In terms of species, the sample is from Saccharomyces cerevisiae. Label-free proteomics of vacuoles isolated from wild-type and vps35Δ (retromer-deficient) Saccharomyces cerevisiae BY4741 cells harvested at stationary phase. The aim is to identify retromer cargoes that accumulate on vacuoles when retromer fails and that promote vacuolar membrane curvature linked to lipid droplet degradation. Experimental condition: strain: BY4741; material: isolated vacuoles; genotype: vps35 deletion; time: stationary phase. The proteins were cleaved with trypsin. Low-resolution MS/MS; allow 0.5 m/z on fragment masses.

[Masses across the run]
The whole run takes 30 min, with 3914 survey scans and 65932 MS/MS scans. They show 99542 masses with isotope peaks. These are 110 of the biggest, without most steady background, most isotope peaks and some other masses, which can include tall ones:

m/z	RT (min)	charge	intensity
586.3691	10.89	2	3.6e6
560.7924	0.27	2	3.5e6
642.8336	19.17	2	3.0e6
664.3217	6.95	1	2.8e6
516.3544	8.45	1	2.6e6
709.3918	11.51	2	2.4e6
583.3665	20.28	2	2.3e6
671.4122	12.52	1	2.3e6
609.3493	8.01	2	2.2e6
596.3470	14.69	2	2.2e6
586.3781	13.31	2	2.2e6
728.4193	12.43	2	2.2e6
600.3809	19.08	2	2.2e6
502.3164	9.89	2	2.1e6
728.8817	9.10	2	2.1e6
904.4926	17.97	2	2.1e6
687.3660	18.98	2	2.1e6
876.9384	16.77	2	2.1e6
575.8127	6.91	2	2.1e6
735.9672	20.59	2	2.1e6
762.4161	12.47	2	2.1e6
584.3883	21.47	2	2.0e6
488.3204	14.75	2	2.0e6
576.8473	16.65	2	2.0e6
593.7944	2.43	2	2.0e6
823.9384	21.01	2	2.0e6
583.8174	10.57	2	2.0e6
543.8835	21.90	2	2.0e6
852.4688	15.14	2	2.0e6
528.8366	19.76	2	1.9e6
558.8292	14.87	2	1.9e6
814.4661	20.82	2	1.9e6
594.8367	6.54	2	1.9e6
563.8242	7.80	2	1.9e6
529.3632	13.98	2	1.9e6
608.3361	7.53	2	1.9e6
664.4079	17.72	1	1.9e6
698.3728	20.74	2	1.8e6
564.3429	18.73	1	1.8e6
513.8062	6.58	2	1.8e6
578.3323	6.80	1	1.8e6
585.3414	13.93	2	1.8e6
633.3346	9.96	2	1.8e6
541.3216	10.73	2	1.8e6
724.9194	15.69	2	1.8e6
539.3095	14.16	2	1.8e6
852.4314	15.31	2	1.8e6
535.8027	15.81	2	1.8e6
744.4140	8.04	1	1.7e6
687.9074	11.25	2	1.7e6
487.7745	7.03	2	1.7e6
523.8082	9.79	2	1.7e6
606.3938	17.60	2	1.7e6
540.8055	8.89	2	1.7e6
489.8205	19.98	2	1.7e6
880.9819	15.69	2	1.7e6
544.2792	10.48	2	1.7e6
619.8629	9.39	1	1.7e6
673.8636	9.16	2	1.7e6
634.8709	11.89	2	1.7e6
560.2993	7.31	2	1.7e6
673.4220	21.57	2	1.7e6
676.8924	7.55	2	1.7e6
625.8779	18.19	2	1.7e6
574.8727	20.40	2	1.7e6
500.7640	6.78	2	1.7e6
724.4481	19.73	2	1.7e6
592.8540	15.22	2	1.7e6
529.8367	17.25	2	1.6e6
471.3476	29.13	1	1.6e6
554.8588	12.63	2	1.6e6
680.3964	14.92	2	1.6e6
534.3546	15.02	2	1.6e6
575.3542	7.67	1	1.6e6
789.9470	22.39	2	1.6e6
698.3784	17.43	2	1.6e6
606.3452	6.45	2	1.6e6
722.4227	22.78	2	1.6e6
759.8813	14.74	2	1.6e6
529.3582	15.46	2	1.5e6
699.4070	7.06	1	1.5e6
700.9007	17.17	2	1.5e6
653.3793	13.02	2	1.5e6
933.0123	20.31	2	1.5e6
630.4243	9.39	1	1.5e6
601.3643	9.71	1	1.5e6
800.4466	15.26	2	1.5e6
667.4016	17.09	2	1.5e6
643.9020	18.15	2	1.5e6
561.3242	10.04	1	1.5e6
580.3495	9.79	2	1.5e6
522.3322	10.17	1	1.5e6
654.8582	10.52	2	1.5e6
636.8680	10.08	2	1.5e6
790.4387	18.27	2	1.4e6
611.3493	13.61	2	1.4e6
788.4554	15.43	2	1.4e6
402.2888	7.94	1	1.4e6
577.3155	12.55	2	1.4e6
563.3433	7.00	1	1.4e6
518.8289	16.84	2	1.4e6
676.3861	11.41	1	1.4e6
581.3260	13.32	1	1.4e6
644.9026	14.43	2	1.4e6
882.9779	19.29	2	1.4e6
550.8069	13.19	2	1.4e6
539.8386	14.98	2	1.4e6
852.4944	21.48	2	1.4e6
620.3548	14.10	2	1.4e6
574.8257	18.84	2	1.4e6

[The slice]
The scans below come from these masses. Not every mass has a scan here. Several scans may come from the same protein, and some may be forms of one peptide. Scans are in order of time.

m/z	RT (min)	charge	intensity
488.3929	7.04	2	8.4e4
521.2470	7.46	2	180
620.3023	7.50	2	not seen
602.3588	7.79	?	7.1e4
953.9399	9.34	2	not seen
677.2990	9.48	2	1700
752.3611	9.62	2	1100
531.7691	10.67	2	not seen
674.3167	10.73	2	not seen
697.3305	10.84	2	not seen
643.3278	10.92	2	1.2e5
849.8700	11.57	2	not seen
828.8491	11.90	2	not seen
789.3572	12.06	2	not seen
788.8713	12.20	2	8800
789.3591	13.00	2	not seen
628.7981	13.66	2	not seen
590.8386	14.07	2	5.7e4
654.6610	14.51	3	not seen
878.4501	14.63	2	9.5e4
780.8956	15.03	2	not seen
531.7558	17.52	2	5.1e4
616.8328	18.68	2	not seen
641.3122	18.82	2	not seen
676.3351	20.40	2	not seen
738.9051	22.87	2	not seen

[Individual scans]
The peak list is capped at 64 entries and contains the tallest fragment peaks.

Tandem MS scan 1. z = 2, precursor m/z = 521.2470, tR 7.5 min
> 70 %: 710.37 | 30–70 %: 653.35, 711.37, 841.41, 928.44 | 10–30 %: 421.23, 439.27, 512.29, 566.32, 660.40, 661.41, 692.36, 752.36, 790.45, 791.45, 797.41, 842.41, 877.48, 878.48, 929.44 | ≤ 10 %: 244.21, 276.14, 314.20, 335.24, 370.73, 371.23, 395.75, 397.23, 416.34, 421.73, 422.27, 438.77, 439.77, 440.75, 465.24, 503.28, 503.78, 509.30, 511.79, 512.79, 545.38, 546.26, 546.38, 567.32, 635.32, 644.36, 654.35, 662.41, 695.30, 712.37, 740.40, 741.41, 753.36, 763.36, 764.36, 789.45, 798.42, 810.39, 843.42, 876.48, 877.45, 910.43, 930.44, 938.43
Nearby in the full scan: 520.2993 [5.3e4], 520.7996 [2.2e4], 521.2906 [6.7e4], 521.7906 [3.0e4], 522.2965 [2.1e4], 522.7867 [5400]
Ranked matches:
#1 LSMGSGSSTSK, probability 99%
From: Protein CCC1 (CCC1, P47818)
Ion assignments: 314.20 (b3-H2O), 335.24 (y3), 371.23 (b4-H2O), 421.23 (y9^2), 422.27 (y4), 509.30 (y5), 512.29 (precursor-H2O^2), 566.32 (y6), 567.32 (y6 iso1), 635.32 (y7-H2O), 653.35 (y7), 654.35 (y7 iso1), 692.36 (y8-H2O), 710.37 (y8), 711.37 (y8 iso1), 790.45 (b9-H2O), 791.45 (b9-H2O iso1), 841.41 (y9), 842.41 (y9 iso1), 877.48 (b10-H2O), 878.48 (b10-H2O iso1), 910.43 (y10-H2O), 928.44 (y10), 929.44 (y10 iso1)

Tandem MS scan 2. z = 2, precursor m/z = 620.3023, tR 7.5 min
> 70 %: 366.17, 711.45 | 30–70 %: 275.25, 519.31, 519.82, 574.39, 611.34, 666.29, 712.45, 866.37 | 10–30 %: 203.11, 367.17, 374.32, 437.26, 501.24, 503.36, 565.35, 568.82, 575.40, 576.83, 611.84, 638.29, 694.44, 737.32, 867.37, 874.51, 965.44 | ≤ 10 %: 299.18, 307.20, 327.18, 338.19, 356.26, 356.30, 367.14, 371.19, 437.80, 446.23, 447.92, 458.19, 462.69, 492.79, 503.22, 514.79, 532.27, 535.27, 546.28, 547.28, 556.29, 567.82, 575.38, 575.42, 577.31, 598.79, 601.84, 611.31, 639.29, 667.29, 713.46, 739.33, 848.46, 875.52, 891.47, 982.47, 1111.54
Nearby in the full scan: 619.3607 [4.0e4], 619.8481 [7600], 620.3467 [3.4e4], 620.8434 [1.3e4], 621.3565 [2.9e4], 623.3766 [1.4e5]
Ranked matches:
#1 SDYYHAEVKK, probability 99%
From: Protein CCC1 (CCC1, P47818)
Ion assignments: 203.11 (b2), 275.25 (y2), 338.19 (a3), 356.26 (y3-H2O or y6^2), 366.17 (b3), 367.14 (b3 iso1), 374.32 (y3), 437.80 (y7^2), 501.24 (a4), 503.36 (y4), 519.31 (y8^2), 547.28 (b9^2), 556.29 (y5-H2O), 567.82 (y9-H2O^2), 574.39 (y5), 575.38 (y5 iso1), 576.83 (y9^2), 611.34 (precursor-H2O^2), 638.29 (a5), 666.29 (b5), 667.29 (b5 iso1), 694.44 (y6-NH3), 711.45 (y6), 712.45 (y6 iso1), 737.32 (b6), 866.37 (b7), 874.51 (y7), 875.52 (y7 iso1), 965.44 (b8)

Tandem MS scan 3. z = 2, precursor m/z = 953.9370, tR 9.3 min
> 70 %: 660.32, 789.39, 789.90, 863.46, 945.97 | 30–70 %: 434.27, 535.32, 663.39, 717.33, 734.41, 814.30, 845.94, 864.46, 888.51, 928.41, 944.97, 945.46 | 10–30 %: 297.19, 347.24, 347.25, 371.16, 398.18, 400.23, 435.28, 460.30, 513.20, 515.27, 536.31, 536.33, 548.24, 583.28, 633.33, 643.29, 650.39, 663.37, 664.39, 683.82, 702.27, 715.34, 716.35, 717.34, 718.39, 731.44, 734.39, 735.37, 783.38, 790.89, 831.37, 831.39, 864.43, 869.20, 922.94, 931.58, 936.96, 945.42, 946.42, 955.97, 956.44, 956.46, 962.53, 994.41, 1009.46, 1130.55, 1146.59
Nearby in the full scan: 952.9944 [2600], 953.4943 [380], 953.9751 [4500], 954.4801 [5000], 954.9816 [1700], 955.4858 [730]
Ranked matches:
#1 SELSNEGNNVEAQTSTAR, probability 99%
From: Serine/threonine-protein kinase KIN4 (KIN4, Q01919)
Ion assignments: 347.24 (y3), 434.27 (y4), 435.28 (y4 iso1), 513.20 (b5-H2O), 535.32 (y5), 536.31 (y5 iso1), 643.29 (b6-NH3), 660.32 (b6), 663.39 (y6), 664.39 (y6 iso1), 717.33 (b7), 734.41 (y7), 735.37 (y7 iso1), 789.39 (y15^2), 814.30 (b8-NH3), 831.37 (b8), 845.94 (y16^2), 863.46 (y8), 864.43 (y8 iso1), 928.41 (b9-NH3), 944.97 (precursor-H2O^2), 945.42 (b9), 962.53 (y9)

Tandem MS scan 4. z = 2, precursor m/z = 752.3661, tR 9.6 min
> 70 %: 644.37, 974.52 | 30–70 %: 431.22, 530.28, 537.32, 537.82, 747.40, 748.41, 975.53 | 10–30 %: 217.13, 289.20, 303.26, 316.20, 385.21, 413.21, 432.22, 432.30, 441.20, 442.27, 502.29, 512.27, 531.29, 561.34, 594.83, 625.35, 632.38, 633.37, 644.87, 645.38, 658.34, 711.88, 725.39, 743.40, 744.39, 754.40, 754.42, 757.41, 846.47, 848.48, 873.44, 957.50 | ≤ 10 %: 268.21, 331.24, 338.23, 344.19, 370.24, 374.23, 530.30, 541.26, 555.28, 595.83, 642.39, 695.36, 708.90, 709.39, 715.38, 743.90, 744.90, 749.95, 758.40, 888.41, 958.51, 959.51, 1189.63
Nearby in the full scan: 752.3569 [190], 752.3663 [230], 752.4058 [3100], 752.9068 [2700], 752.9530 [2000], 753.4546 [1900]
Ranked matches:
#1 SEVDVQVDAEEKR, probability 99%
From: Imitation switch two complex protein 1 (ITC1, P53125)
Ion assignments: 217.13 (b2), 303.26 (y2), 316.20 (b3), 374.23 (y6^2), 413.21 (b4-H2O), 431.22 (b4), 432.30 (y3), 502.29 (a5), 512.27 (b5-H2O), 530.28 (b5), 537.32 (y9^2), 561.34 (y4), 594.83 (y10^2), 632.38 (y5), 644.37 (y11^2), 658.34 (b6), 708.90 (y12^2), 743.40 (precursor-H2O^2), 747.40 (y6), 757.41 (b7), 758.40 (b7 iso1), 846.47 (y7), 957.50 (y8-NH3), 958.51 (y8-NH3 iso1), 974.52 (y8), 975.53 (y8 iso1)

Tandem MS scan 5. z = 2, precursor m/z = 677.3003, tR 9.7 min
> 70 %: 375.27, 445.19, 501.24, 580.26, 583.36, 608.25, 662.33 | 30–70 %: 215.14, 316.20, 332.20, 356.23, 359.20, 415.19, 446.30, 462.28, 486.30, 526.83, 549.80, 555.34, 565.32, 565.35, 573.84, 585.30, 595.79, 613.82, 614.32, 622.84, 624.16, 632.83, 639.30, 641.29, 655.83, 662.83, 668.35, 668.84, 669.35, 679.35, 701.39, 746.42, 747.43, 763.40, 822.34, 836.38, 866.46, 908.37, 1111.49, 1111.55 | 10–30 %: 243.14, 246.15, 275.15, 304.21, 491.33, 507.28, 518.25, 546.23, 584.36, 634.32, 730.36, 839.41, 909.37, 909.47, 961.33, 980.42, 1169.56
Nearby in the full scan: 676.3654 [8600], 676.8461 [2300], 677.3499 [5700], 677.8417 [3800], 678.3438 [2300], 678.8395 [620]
Ranked matches:
#1 (+26)-SESDYYHAEVK, probability 80%
From: Protein CCC1 (CCC1, P47818), if the peptide is right
Ion assignments: 215.14 (a2), 243.14 (b2), 246.15 (y2), 375.27 (y3), 445.19 (b4), 583.36 (y5), 584.36 (y5 iso1), 608.25 (b5), 668.35 (precursor-H2O^2), 746.42 (y6), 908.37 (b7), 909.47 (y7), 961.33 (b8-H2O), 1111.55 (y9)

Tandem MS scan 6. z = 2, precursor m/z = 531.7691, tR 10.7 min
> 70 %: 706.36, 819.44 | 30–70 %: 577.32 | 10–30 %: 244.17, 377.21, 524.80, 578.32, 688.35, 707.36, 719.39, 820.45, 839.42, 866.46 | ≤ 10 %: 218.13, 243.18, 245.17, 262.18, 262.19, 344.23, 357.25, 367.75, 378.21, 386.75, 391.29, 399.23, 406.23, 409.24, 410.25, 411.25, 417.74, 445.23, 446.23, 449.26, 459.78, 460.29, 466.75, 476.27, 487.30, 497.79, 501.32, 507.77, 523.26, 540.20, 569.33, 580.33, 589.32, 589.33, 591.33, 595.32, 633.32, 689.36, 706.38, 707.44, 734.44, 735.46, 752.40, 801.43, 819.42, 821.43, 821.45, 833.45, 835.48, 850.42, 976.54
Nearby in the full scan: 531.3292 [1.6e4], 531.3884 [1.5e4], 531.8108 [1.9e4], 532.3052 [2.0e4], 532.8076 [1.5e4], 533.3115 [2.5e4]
Ranked matches:
#1 SGVIETVDDK, probability 99%
From: Imitation switch two complex protein 1 (ITC1, P53125)
Ion assignments: 244.17 (b3), 262.18 (y2), 357.25 (b4), 377.21 (y3), 378.21 (y3 iso1), 410.25 (y7^2), 459.78 (y8^2), 476.27 (y4), 569.33 (b6-H2O), 577.32 (y5), 578.32 (y5 iso1), 688.35 (y6-H2O), 706.36 (y6), 819.44 (y7), 820.45 (y7 iso1)

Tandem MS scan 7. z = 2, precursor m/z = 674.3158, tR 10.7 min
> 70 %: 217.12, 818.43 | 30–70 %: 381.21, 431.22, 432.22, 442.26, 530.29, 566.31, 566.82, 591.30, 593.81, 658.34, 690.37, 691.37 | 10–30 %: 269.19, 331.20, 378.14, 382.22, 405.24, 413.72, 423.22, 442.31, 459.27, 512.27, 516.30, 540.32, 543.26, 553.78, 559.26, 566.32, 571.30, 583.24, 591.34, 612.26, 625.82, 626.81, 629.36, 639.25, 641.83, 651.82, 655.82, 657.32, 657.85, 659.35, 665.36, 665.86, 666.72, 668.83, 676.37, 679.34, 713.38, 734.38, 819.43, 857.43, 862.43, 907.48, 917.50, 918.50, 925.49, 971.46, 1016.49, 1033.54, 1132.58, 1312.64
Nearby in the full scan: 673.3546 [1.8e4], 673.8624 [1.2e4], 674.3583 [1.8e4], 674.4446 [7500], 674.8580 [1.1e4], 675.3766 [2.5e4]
Against scan 4, the neutral mass is about 156.10 Da lighter. Shared peaks include that scan's b2, b4, b5 and b6. Moved by the same mass, divided by the ion's charge: scan 4's y4 to 405.24 (y3 here), y6 to 591.30 (y5 here), y7 to 690.37 (y6 here), y8 to 818.43 (y7 here), y11^2 to 566.31 (y10^2 here).
Ranked matches:
#1 SEVDVQVDAEEK, probability 99%
From: Imitation switch two complex protein 1 (ITC1, P53125)
Ion assignments: 217.12 (b2), 405.24 (y3), 431.22 (b4), 459.27 (y4-NH3 or y8^2), 512.27 (b5-H2O), 530.29 (b5), 566.31 (y10^2), 591.30 (y5), 658.34 (b6), 659.35 (b6 iso1), 665.36 (precursor-H2O^2), 690.37 (y6), 818.43 (y7), 819.43 (y7 iso1), 917.50 (y8), 918.50 (y8 iso1), 925.49 (b9-H2O)

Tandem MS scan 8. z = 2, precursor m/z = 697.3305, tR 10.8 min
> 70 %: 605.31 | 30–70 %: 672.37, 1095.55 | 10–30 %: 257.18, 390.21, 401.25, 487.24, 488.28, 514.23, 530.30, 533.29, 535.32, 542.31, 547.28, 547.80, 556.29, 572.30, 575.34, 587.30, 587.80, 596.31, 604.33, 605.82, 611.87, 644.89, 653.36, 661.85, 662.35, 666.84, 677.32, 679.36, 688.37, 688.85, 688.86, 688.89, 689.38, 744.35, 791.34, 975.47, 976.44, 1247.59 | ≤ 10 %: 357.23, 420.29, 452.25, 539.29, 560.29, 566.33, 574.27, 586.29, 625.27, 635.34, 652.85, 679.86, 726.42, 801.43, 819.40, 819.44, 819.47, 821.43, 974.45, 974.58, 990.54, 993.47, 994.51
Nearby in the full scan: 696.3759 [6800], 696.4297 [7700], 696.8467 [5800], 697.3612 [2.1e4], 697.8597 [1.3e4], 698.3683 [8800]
Ranked matches:
#1 ALDTSSFHDSVSK, probability 99%
From: Phosphatidylinositol N-acetylglucosaminyltransferase GPI3 subunit (SPT14, P32363)
Ion assignments: 401.25 (b4), 420.29 (y4), 488.28 (b5), 535.32 (y5), 547.80 (y10^2), 575.34 (b6), 605.31 (y11^2), 661.85 (y12^2), 672.37 (y6), 688.37 (precursor-H2O^2), 801.43 (y7-H2O), 819.47 (y7), 974.45 (b9), 975.47 (y9-H2O), 976.44 (y9-NH3), 993.47 (y9), 1247.59 (b12)

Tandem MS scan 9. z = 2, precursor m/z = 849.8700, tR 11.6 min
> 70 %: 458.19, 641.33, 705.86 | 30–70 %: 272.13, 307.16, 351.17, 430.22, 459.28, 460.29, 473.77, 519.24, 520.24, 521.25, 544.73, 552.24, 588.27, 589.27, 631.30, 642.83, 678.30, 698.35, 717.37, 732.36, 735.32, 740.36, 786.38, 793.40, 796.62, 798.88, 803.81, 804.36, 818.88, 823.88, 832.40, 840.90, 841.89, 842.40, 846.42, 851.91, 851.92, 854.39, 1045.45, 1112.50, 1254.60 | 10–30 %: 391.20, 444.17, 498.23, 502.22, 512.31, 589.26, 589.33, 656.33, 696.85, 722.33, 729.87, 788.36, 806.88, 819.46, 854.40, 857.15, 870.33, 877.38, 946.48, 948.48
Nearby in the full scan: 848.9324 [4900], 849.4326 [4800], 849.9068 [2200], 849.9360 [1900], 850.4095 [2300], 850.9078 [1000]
Ranked matches:
#1 DSSQTSFTQEEFHR, probability 99%
From: Serine/threonine-protein kinase KIN4 (KIN4, Q01919)
Ion assignments: 272.13 (b3-H2O), 473.77 (y7^2), 502.22 (b5-NH3), 519.24 (b5), 588.27 (y4), 641.33 (y10^2), 717.37 (y5), 840.90 (precursor-H2O^2), 854.39 (b8), 946.48 (y7)

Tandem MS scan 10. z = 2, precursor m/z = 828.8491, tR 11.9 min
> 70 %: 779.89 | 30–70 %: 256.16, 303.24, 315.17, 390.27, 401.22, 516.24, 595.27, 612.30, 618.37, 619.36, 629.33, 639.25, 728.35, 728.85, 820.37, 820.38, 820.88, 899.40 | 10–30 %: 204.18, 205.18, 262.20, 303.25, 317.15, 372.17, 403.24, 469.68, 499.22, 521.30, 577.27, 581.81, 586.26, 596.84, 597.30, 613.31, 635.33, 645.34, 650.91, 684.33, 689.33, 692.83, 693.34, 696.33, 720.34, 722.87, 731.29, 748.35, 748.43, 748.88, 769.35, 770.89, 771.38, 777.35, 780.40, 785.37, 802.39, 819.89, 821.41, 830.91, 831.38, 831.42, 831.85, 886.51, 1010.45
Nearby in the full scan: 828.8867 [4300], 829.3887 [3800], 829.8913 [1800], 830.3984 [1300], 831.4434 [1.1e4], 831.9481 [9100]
Ranked matches:
#1 NSAQDLENS(ph)PMSVGK, probability 98%
From: Protein CCC1 (CCC1, P47818)
Ion assignments: 204.18 (y2), 256.16 (b3-NH3), 303.24 (y3), 390.27 (y4), 401.22 (b4), 499.22 (b5-NH3), 516.24 (b5), 521.30 (y5), 612.30 (b6-NH3), 613.31 (b6-NH3 iso1), 618.37 (y6), 629.33 (b6), 692.83 (y12^2), 728.35 (y13^2), 779.89 (precursor-H3PO4^2), 785.37 (y7), 819.89 (precursor-H2O^2), 899.40 (y8), 1010.45 (y9-H2O)

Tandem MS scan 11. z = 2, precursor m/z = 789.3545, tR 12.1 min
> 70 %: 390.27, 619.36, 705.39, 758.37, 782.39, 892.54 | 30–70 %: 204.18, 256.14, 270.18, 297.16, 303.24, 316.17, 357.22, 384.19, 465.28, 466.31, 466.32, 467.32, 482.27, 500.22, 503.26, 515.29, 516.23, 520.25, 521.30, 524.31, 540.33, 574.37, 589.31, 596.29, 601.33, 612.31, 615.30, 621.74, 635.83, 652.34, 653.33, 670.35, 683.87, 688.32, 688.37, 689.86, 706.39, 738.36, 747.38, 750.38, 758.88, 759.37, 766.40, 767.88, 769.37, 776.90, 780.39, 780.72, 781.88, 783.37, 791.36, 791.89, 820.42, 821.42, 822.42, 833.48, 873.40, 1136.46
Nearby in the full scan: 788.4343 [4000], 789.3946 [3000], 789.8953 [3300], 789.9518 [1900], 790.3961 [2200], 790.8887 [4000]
Relative to scan 10, this peptide measures about 78.99 Da lighter. The peaks in common include that scan's b5, y2, y3, y4 and y5. Moved by the same mass, divided by the ion's charge: that scan's y8 to 820.42, y12^2 to 653.33.
Ranked matches:
#1 NSAQDLEN(deam)SPMSVGK, probability 70%
#2 N(deam)SAQDLENSPMSVGK, probability 5%
From: Protein CCC1 (CCC1, P47818), if the peptide is right
Ion assignments, assuming the first: 204.18 (y2), 256.14 (b3-NH3), 303.24 (y3), 384.19 (b4-NH3), 390.27 (y4), 516.23 (b5), 521.30 (y5), 589.31 (y11^2), 612.31 (b6-NH3), 653.33 (y12^2), 705.39 (y7), 706.39 (y7 iso1), 758.37 (b7), 780.39 (precursor-H2O^2), 820.42 (y8), 873.40 (b8)

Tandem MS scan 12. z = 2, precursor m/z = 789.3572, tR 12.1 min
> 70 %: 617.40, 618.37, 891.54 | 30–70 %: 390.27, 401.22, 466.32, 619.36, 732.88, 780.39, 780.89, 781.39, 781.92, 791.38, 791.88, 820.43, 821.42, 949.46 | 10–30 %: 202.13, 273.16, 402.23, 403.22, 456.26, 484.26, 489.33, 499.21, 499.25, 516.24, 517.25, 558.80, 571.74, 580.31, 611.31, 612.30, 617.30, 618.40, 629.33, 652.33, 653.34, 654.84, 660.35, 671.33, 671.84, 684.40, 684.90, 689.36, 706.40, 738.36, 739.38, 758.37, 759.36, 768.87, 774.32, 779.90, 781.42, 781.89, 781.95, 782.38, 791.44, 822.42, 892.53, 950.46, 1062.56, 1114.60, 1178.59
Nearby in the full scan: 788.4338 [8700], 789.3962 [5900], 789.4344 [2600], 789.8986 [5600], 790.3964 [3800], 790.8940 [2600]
Against scan 10, this peptide measures about 78.98 Da lighter. Recurring here: that scan's b4, b5, b6, y4 and y6. Shifted by that mass, divided by the ion's charge: scan 10's y8 to 820.43, y12^2 to 653.34.
Ranked matches:
#1 NSAQDLEN(deam)SPMSVGK, probability 60%
From: Protein CCC1 (CCC1, P47818), if the peptide is right
Ion assignments: 202.13 (b2), 273.16 (b3), 390.27 (y4), 401.22 (b4), 499.21 (b5-NH3), 516.24 (b5), 611.31 (b6-H2O), 612.30 (b6-NH3), 618.37 (y6), 629.33 (b6), 653.34 (y12^2), 758.37 (b7), 780.39 (precursor-H2O^2), 820.43 (y8), 949.46 (y9), 950.46 (y9 iso1), 1062.56 (y10)

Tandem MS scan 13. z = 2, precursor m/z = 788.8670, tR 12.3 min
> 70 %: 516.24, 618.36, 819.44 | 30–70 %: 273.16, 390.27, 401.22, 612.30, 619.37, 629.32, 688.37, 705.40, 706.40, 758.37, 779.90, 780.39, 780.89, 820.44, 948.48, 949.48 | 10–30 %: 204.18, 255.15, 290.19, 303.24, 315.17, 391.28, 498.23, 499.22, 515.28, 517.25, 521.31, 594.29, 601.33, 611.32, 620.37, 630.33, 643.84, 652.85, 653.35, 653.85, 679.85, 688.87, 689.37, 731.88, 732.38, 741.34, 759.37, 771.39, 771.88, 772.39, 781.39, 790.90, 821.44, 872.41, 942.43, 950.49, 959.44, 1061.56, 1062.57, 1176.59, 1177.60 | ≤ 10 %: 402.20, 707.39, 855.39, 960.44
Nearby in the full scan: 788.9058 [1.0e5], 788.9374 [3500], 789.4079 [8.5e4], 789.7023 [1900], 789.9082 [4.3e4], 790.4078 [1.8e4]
Compared with scan 10, the neutral mass is about 79.96 Da lighter. Recurring here: scan 10's b4, b5, b6, y2, y3, y4, y5 and y6. Shifted by that mass, divided by the ion's charge: that scan's y7 to 705.40, y8 to 819.44, y12^2 to 652.85, y13^2 to 688.37.
Ranked matches:
#1 NSAQDLENSPMSVGK, probability 99%
From: Protein CCC1 (CCC1, P47818)
Ion assignments: 204.18 (y2), 255.15 (b3-H2O), 273.16 (b3), 303.24 (y3), 390.27 (y4), 391.28 (y4 iso1), 401.22 (b4), 402.20 (b4 iso1), 498.23 (b5-H2O), 499.22 (b5-NH3), 516.24 (b5), 517.25 (b5 iso1), 521.31 (y5), 601.33 (a6 or y6-NH3), 611.32 (b6-H2O), 612.30 (b6-NH3), 618.36 (y6), 619.37 (y6 iso1), 629.32 (b6), 630.33 (b6 iso1), 652.85 (y12^2), 688.37 (y13^2), 705.40 (y7), 731.88 (y14^2), 741.34 (b7-NH3), 758.37 (b7), 759.37 (b7 iso1), 779.90 (precursor-H2O^2), 819.44 (y8), 820.44 (y8 iso1), 855.39 (b8-NH3), 872.41 (b8), 942.43 (b9-NH3), 948.48 (y9), 949.48 (y9 iso1), 959.44 (b9), 960.44 (b9 iso1), 1061.56 (y10), 1062.57 (y10 iso1), 1176.59 (y11), 1177.60 (y11 iso1)

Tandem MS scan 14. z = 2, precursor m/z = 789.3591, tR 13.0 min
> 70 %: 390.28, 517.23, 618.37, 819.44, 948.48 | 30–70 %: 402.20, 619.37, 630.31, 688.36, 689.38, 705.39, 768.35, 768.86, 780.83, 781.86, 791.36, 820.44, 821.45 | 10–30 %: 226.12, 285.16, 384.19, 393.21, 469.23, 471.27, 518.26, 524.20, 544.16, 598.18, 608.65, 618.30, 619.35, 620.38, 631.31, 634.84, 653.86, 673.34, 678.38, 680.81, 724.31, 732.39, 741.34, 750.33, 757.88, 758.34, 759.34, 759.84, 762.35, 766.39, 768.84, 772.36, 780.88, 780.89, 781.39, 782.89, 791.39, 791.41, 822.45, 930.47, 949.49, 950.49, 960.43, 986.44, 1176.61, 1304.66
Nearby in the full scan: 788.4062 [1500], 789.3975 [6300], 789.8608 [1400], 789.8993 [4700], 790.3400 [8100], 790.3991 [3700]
Against scan 13, the neutral mass is about 0.98 Da heavier. Shared peaks include scan 13's y4, y6, y7, y8, y9, y11 and y13^2.
Ranked matches:
#1 N(deam)SAQDLENSPMSVGK, probability 90%
From: Protein CCC1 (CCC1, P47818)
Ion assignments: 285.16 (y3-H2O), 384.19 (b4-H2O), 390.28 (y4), 402.20 (b4), 517.23 (b5), 518.26 (b5 iso1), 618.37 (y6), 619.35 (y6 iso1), 630.31 (b6), 688.36 (y13^2), 705.39 (y7), 741.34 (b7-H2O), 819.44 (y8), 820.44 (y8 iso1), 930.47 (y9-H2O), 948.48 (y9), 949.49 (y9 iso1), 960.43 (b9), 1176.61 (y11), 1304.66 (y12)

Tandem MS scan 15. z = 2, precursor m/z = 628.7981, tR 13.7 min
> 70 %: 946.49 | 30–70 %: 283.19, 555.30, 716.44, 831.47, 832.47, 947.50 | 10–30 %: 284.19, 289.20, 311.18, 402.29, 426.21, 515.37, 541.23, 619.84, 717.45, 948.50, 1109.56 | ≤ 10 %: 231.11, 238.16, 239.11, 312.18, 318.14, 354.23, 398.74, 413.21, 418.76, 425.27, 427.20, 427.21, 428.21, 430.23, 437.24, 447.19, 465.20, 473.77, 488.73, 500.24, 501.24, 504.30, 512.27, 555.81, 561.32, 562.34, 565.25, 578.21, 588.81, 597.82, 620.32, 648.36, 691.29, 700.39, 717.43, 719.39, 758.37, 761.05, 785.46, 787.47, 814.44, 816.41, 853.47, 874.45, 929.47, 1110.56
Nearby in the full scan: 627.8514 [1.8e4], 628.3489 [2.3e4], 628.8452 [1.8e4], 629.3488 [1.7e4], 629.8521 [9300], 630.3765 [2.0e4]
Ranked matches:
#1 FYDN(deam)SNLINR, probability 90%
#2 FYDNSN(deam)LINR, probability 5%
From: Protein CCC1 (CCC1, P47818)
Ion assignments, assuming the first: 283.19 (a2), 289.20 (y2), 311.18 (b2), 402.29 (y3), 426.21 (b3), 427.20 (b3 iso1), 473.77 (y8^2), 515.37 (y4), 541.23 (b4), 555.30 (y9^2), 619.84 (precursor-H2O^2), 716.44 (y6), 717.43 (y6 iso1), 814.44 (y7-NH3), 831.47 (y7), 832.47 (y7 iso1), 929.47 (y8-NH3), 946.49 (y8), 947.50 (y8 iso1), 1109.56 (y9), 1110.56 (y9 iso1)

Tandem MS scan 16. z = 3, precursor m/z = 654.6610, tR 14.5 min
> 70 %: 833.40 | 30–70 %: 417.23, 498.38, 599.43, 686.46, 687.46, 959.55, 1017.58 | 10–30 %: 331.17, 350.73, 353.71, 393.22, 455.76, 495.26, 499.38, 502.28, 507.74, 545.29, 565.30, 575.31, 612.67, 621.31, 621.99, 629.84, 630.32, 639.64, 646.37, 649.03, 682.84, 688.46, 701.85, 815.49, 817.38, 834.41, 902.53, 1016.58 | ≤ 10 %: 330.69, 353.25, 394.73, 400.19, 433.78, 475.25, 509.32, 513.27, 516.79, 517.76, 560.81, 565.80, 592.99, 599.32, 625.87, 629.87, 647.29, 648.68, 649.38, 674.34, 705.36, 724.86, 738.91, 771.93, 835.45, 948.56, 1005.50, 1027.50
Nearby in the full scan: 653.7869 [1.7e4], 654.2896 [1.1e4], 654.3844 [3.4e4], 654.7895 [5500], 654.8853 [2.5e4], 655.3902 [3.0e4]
Ranked matches:
#1 AK(cm)GSGGTSELGGSESTPLLR, probability 35%
From: Protein CCC1 (CCC1, P47818), if the peptide is right
Ion assignments: 417.23 (b9^2), 498.38 (y4), 499.38 (y4 iso1), 502.28 (b11^2), 565.30 (y11^2 or b13-H2O^2), 599.43 (y5), 629.84 (y12^2 or b14-H2O^2), 649.03 (precursor-H2O^3), 686.46 (y6), 771.93 (y16-H2O^2), 815.49 (y7), 833.40 (b9), 834.41 (b9 iso1), 902.53 (y8), 959.55 (y9), 1016.58 (y10)

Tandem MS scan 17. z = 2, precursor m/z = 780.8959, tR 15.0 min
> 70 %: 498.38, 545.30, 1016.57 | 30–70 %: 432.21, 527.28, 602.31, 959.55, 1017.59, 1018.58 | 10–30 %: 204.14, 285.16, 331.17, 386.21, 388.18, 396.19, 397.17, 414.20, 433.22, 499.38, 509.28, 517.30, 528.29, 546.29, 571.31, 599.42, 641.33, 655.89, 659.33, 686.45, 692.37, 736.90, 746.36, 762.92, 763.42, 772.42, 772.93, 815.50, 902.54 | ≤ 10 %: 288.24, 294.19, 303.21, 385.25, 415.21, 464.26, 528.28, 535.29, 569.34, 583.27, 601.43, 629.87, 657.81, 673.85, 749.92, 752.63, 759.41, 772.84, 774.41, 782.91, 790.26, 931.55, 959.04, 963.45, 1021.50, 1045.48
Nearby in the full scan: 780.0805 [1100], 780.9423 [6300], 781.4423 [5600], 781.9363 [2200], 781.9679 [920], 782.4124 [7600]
Ranked matches:
#1 GGTSELGGSESTPLLR, probability 99%
From: Protein CCC1 (CCC1, P47818)
Ion assignments: 285.16 (b4-H2O), 288.24 (y2), 303.21 (b4), 414.20 (b5-H2O), 432.21 (b5), 433.22 (b5 iso1), 498.38 (y4), 499.38 (y4 iso1), 517.30 (a6), 527.28 (b6-H2O), 528.28 (b6-H2O iso1), 545.30 (b6), 546.29 (b6 iso1), 599.42 (y5), 602.31 (b7), 629.87 (y12^2), 641.33 (b8-H2O), 659.33 (b8), 686.45 (y6), 746.36 (b9), 752.63 (y15^2), 815.50 (y7), 902.54 (y8), 959.55 (y9), 1016.57 (y10), 1017.59 (y10 iso1), 1045.48 (b12-H2O)

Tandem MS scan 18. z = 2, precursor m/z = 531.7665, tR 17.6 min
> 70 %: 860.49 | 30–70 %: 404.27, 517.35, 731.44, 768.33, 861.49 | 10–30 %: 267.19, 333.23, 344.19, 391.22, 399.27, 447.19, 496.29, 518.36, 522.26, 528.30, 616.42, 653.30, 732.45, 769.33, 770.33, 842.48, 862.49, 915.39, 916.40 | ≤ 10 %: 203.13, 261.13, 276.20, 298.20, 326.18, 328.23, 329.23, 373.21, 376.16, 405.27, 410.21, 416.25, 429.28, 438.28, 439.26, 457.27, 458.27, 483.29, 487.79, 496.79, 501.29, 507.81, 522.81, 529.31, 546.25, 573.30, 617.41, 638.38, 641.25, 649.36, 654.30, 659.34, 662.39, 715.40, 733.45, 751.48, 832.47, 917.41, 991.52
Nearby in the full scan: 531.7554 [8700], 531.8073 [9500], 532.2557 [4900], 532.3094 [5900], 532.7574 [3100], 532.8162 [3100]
Ranked matches:
#1 AMEDVIAWK, probability 99%
From: Imitation switch two complex protein 1 (ITC1, P53125)
Ion assignments: 203.13 (b2), 333.23 (y2), 404.27 (y3), 405.27 (y3 iso1), 429.28 (b4-H2O), 447.19 (b4), 496.29 (y8^2), 517.35 (y4), 518.36 (y4 iso1), 522.81 (precursor-H2O^2), 528.30 (b5-H2O), 529.31 (b5-H2O iso1), 546.25 (b5), 616.42 (y5), 617.41 (y5 iso1), 641.25 (b6-H2O), 659.34 (b6), 731.44 (y6), 732.45 (y6 iso1), 842.48 (y7-H2O), 860.49 (y7), 861.49 (y7 iso1), 991.52 (y8)

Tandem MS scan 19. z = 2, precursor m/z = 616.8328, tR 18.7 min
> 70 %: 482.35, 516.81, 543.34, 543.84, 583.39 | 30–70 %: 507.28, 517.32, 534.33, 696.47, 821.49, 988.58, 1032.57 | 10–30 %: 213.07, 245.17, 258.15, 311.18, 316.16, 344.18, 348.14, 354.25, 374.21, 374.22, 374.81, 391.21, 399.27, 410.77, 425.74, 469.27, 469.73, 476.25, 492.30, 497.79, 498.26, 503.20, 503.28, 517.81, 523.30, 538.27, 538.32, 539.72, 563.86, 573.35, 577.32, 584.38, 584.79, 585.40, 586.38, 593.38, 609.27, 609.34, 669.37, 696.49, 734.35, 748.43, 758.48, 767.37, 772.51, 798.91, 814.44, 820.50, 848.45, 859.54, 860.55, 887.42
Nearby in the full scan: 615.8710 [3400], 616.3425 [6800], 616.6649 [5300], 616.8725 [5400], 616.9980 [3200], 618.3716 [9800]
Ranked matches:
#1 FPEYITPIPR, probability 90%
From: Serine/threonine-protein kinase KIN4 (KIN4, Q01919)
Ion assignments: 245.17 (b2), 374.21 (b3), 482.35 (y4), 543.34 (y9^2), 583.39 (y5), 584.38 (y5 iso1), 696.47 (y6), 820.50 (a7), 848.45 (b7), 859.54 (y7), 988.58 (y8)

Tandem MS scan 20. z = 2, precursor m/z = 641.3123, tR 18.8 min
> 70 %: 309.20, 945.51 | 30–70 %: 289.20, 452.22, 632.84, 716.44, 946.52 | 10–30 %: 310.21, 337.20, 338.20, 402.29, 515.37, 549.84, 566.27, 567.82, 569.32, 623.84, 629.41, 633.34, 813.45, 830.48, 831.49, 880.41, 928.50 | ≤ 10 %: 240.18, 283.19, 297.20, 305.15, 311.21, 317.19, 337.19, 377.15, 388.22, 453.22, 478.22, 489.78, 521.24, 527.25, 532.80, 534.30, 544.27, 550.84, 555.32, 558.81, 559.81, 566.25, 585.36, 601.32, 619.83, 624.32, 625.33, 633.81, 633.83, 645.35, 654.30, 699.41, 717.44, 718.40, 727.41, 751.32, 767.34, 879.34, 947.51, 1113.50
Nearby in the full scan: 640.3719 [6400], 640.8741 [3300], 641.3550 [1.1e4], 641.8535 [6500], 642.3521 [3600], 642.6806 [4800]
Compared with scan 15, the neutral mass is about 25.03 Da heavier. The peaks in common include scan 15's y2, y3, y4 and y6. Moved by the same mass: scan 15's b4 to 566.27.
Ranked matches:
#1 (+26)-FYDNSNLINR, probability 80%
From: Protein CCC1 (CCC1, P47818), if the peptide is right
Ion assignments: 289.20 (y2), 309.20 (a2), 337.20 (b2), 402.29 (y3), 452.22 (b3), 453.22 (b3 iso1), 515.37 (y4), 566.27 (b4), 629.41 (y5), 699.41 (y6-NH3), 716.44 (y6), 717.44 (y6 iso1), 767.34 (b6), 813.45 (y7-NH3), 830.48 (y7), 831.49 (y7 iso1), 880.41 (b7), 928.50 (y8-NH3), 945.51 (y8), 946.52 (y8 iso1)

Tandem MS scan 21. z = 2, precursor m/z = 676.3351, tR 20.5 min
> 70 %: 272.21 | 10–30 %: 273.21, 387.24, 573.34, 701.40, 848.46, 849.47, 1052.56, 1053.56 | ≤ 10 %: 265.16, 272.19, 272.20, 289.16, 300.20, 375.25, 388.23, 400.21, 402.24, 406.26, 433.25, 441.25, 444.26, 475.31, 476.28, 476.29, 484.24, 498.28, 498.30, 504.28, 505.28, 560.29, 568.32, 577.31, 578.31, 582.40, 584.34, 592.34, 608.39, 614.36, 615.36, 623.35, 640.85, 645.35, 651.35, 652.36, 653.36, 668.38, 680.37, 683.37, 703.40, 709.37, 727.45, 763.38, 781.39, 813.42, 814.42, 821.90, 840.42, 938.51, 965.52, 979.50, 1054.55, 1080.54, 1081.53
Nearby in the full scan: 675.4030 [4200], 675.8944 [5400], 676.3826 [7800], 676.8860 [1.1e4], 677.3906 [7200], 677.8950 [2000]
Ranked matches:
#1 AN(deam)LGFFQSVDPR, probability 95%
From: Protein CCC1 (CCC1, P47818)
Ion assignments: 272.21 (y2 or a3), 300.20 (b3), 387.24 (y3), 388.23 (y3 iso1), 476.29 (a5), 498.30 (y8^2), 504.28 (b5), 573.34 (y5), 623.35 (a6), 651.35 (b6), 683.37 (y6-H2O), 701.40 (y6), 848.46 (y7), 849.47 (y7 iso1), 965.52 (b9), 1052.56 (y9), 1080.54 (b10)

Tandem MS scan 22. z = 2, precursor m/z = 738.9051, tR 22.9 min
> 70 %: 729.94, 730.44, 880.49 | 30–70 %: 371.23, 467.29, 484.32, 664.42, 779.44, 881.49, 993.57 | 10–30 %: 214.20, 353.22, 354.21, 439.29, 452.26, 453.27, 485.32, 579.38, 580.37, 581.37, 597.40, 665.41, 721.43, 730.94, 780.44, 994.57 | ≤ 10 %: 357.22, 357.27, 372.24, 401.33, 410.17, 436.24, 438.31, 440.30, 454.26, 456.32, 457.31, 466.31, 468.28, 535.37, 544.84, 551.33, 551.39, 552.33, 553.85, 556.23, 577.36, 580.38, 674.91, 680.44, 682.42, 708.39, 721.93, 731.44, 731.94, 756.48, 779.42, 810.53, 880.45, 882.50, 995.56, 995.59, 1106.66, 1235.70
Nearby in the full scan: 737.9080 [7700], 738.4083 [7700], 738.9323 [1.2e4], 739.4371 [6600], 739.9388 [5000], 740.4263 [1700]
Ranked matches:
#1 QIEILTDLVNYR, probability 99%
From: Imitation switch two complex protein 1 (ITC1, P53125)
Ion assignments: 214.20 (a2), 353.22 (b3-H2O), 371.23 (b3), 372.24 (b3 iso1), 452.26 (y3), 456.32 (a4), 466.31 (b4-H2O), 467.29 (b4-NH3), 468.28 (b4-NH3 iso1), 484.32 (b4), 485.32 (b4 iso1), 551.33 (y4), 553.85 (y9^2), 579.38 (b5-H2O), 580.37 (b5-NH3), 597.40 (b5), 664.42 (y5), 665.41 (y5 iso1), 674.91 (y11^2), 680.44 (b6-H2O), 729.94 (precursor-H2O^2), 779.44 (y6), 880.49 (y7), 881.49 (y7 iso1), 993.57 (y8), 994.57 (y8 iso1), 1106.66 (y9), 1235.70 (y10)

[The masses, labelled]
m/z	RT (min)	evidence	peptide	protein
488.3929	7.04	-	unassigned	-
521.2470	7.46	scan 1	LSMGSGSSTSK	CCC1
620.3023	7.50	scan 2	SDYYHAEVKK	CCC1
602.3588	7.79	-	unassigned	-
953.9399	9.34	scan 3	SELSNEGNNVEAQTSTAR	KIN4
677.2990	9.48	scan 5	(+26)-SESDYYHAEVK (uncertain)	CCC1, if the peptide is right
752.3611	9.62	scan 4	SEVDVQVDAEEKR	ITC1
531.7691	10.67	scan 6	SGVIETVDDK	ITC1
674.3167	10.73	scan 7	SEVDVQVDAEEK	ITC1
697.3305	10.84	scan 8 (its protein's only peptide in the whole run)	ALDTSSFHDSVSK	SPT14 (rests on one peptide)
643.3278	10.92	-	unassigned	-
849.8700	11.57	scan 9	DSSQTSFTQEEFHR	KIN4
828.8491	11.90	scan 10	NSAQDLENS(ph)PMSVGK	CCC1
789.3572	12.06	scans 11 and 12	NSAQDLEN(deam)SPMSVGK (uncertain)	CCC1, if the peptide is right
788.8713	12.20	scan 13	NSAQDLENSPMSVGK	CCC1
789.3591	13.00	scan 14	N(deam)SAQDLENSPMSVGK	CCC1
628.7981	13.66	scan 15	FYDN(deam)SNLINR (site uncertain)	CCC1
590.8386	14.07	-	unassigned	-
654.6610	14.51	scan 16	AK(cm)GSGGTSELGGSESTPLLR (only a guess)	CCC1, if the peptide is right
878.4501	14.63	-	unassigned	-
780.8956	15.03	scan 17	GGTSELGGSESTPLLR	CCC1
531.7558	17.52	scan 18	AMEDVIAWK	ITC1
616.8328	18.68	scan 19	FPEYITPIPR	KIN4
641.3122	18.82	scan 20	(+26)-FYDNSNLINR (uncertain)	CCC1, if the peptide is right
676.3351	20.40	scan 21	AN(deam)LGFFQSVDPR	CCC1
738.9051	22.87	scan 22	QIEILTDLVNYR	ITC1

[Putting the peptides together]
- Scans 1, 2, 10, 13, 14, 15, 17 and 21: 6 peptides of Protein CCC1 (CCC1, P47818). These scans cover residues 21-36, 60-74, 88-99, 158-167, 172-181 and 285-295 of its 322 residues. Scans 5, 11, 12, 16 and 20 may belong here too.
- Scans 3, 9 and 19: 3 peptides of Serine/threonine-protein kinase KIN4 (KIN4, Q01919). These scans cover residues 278-287, 480-493 and 770-787 of its 800 residues.
- Scans 4, 6, 7, 18 and 22: 5 peptides of Imitation switch two complex protein 1 (ITC1, P53125). These scans cover residues 1103-1115, 1193-1204, 1208-1216 and 1238-1247 of its 1264 residues.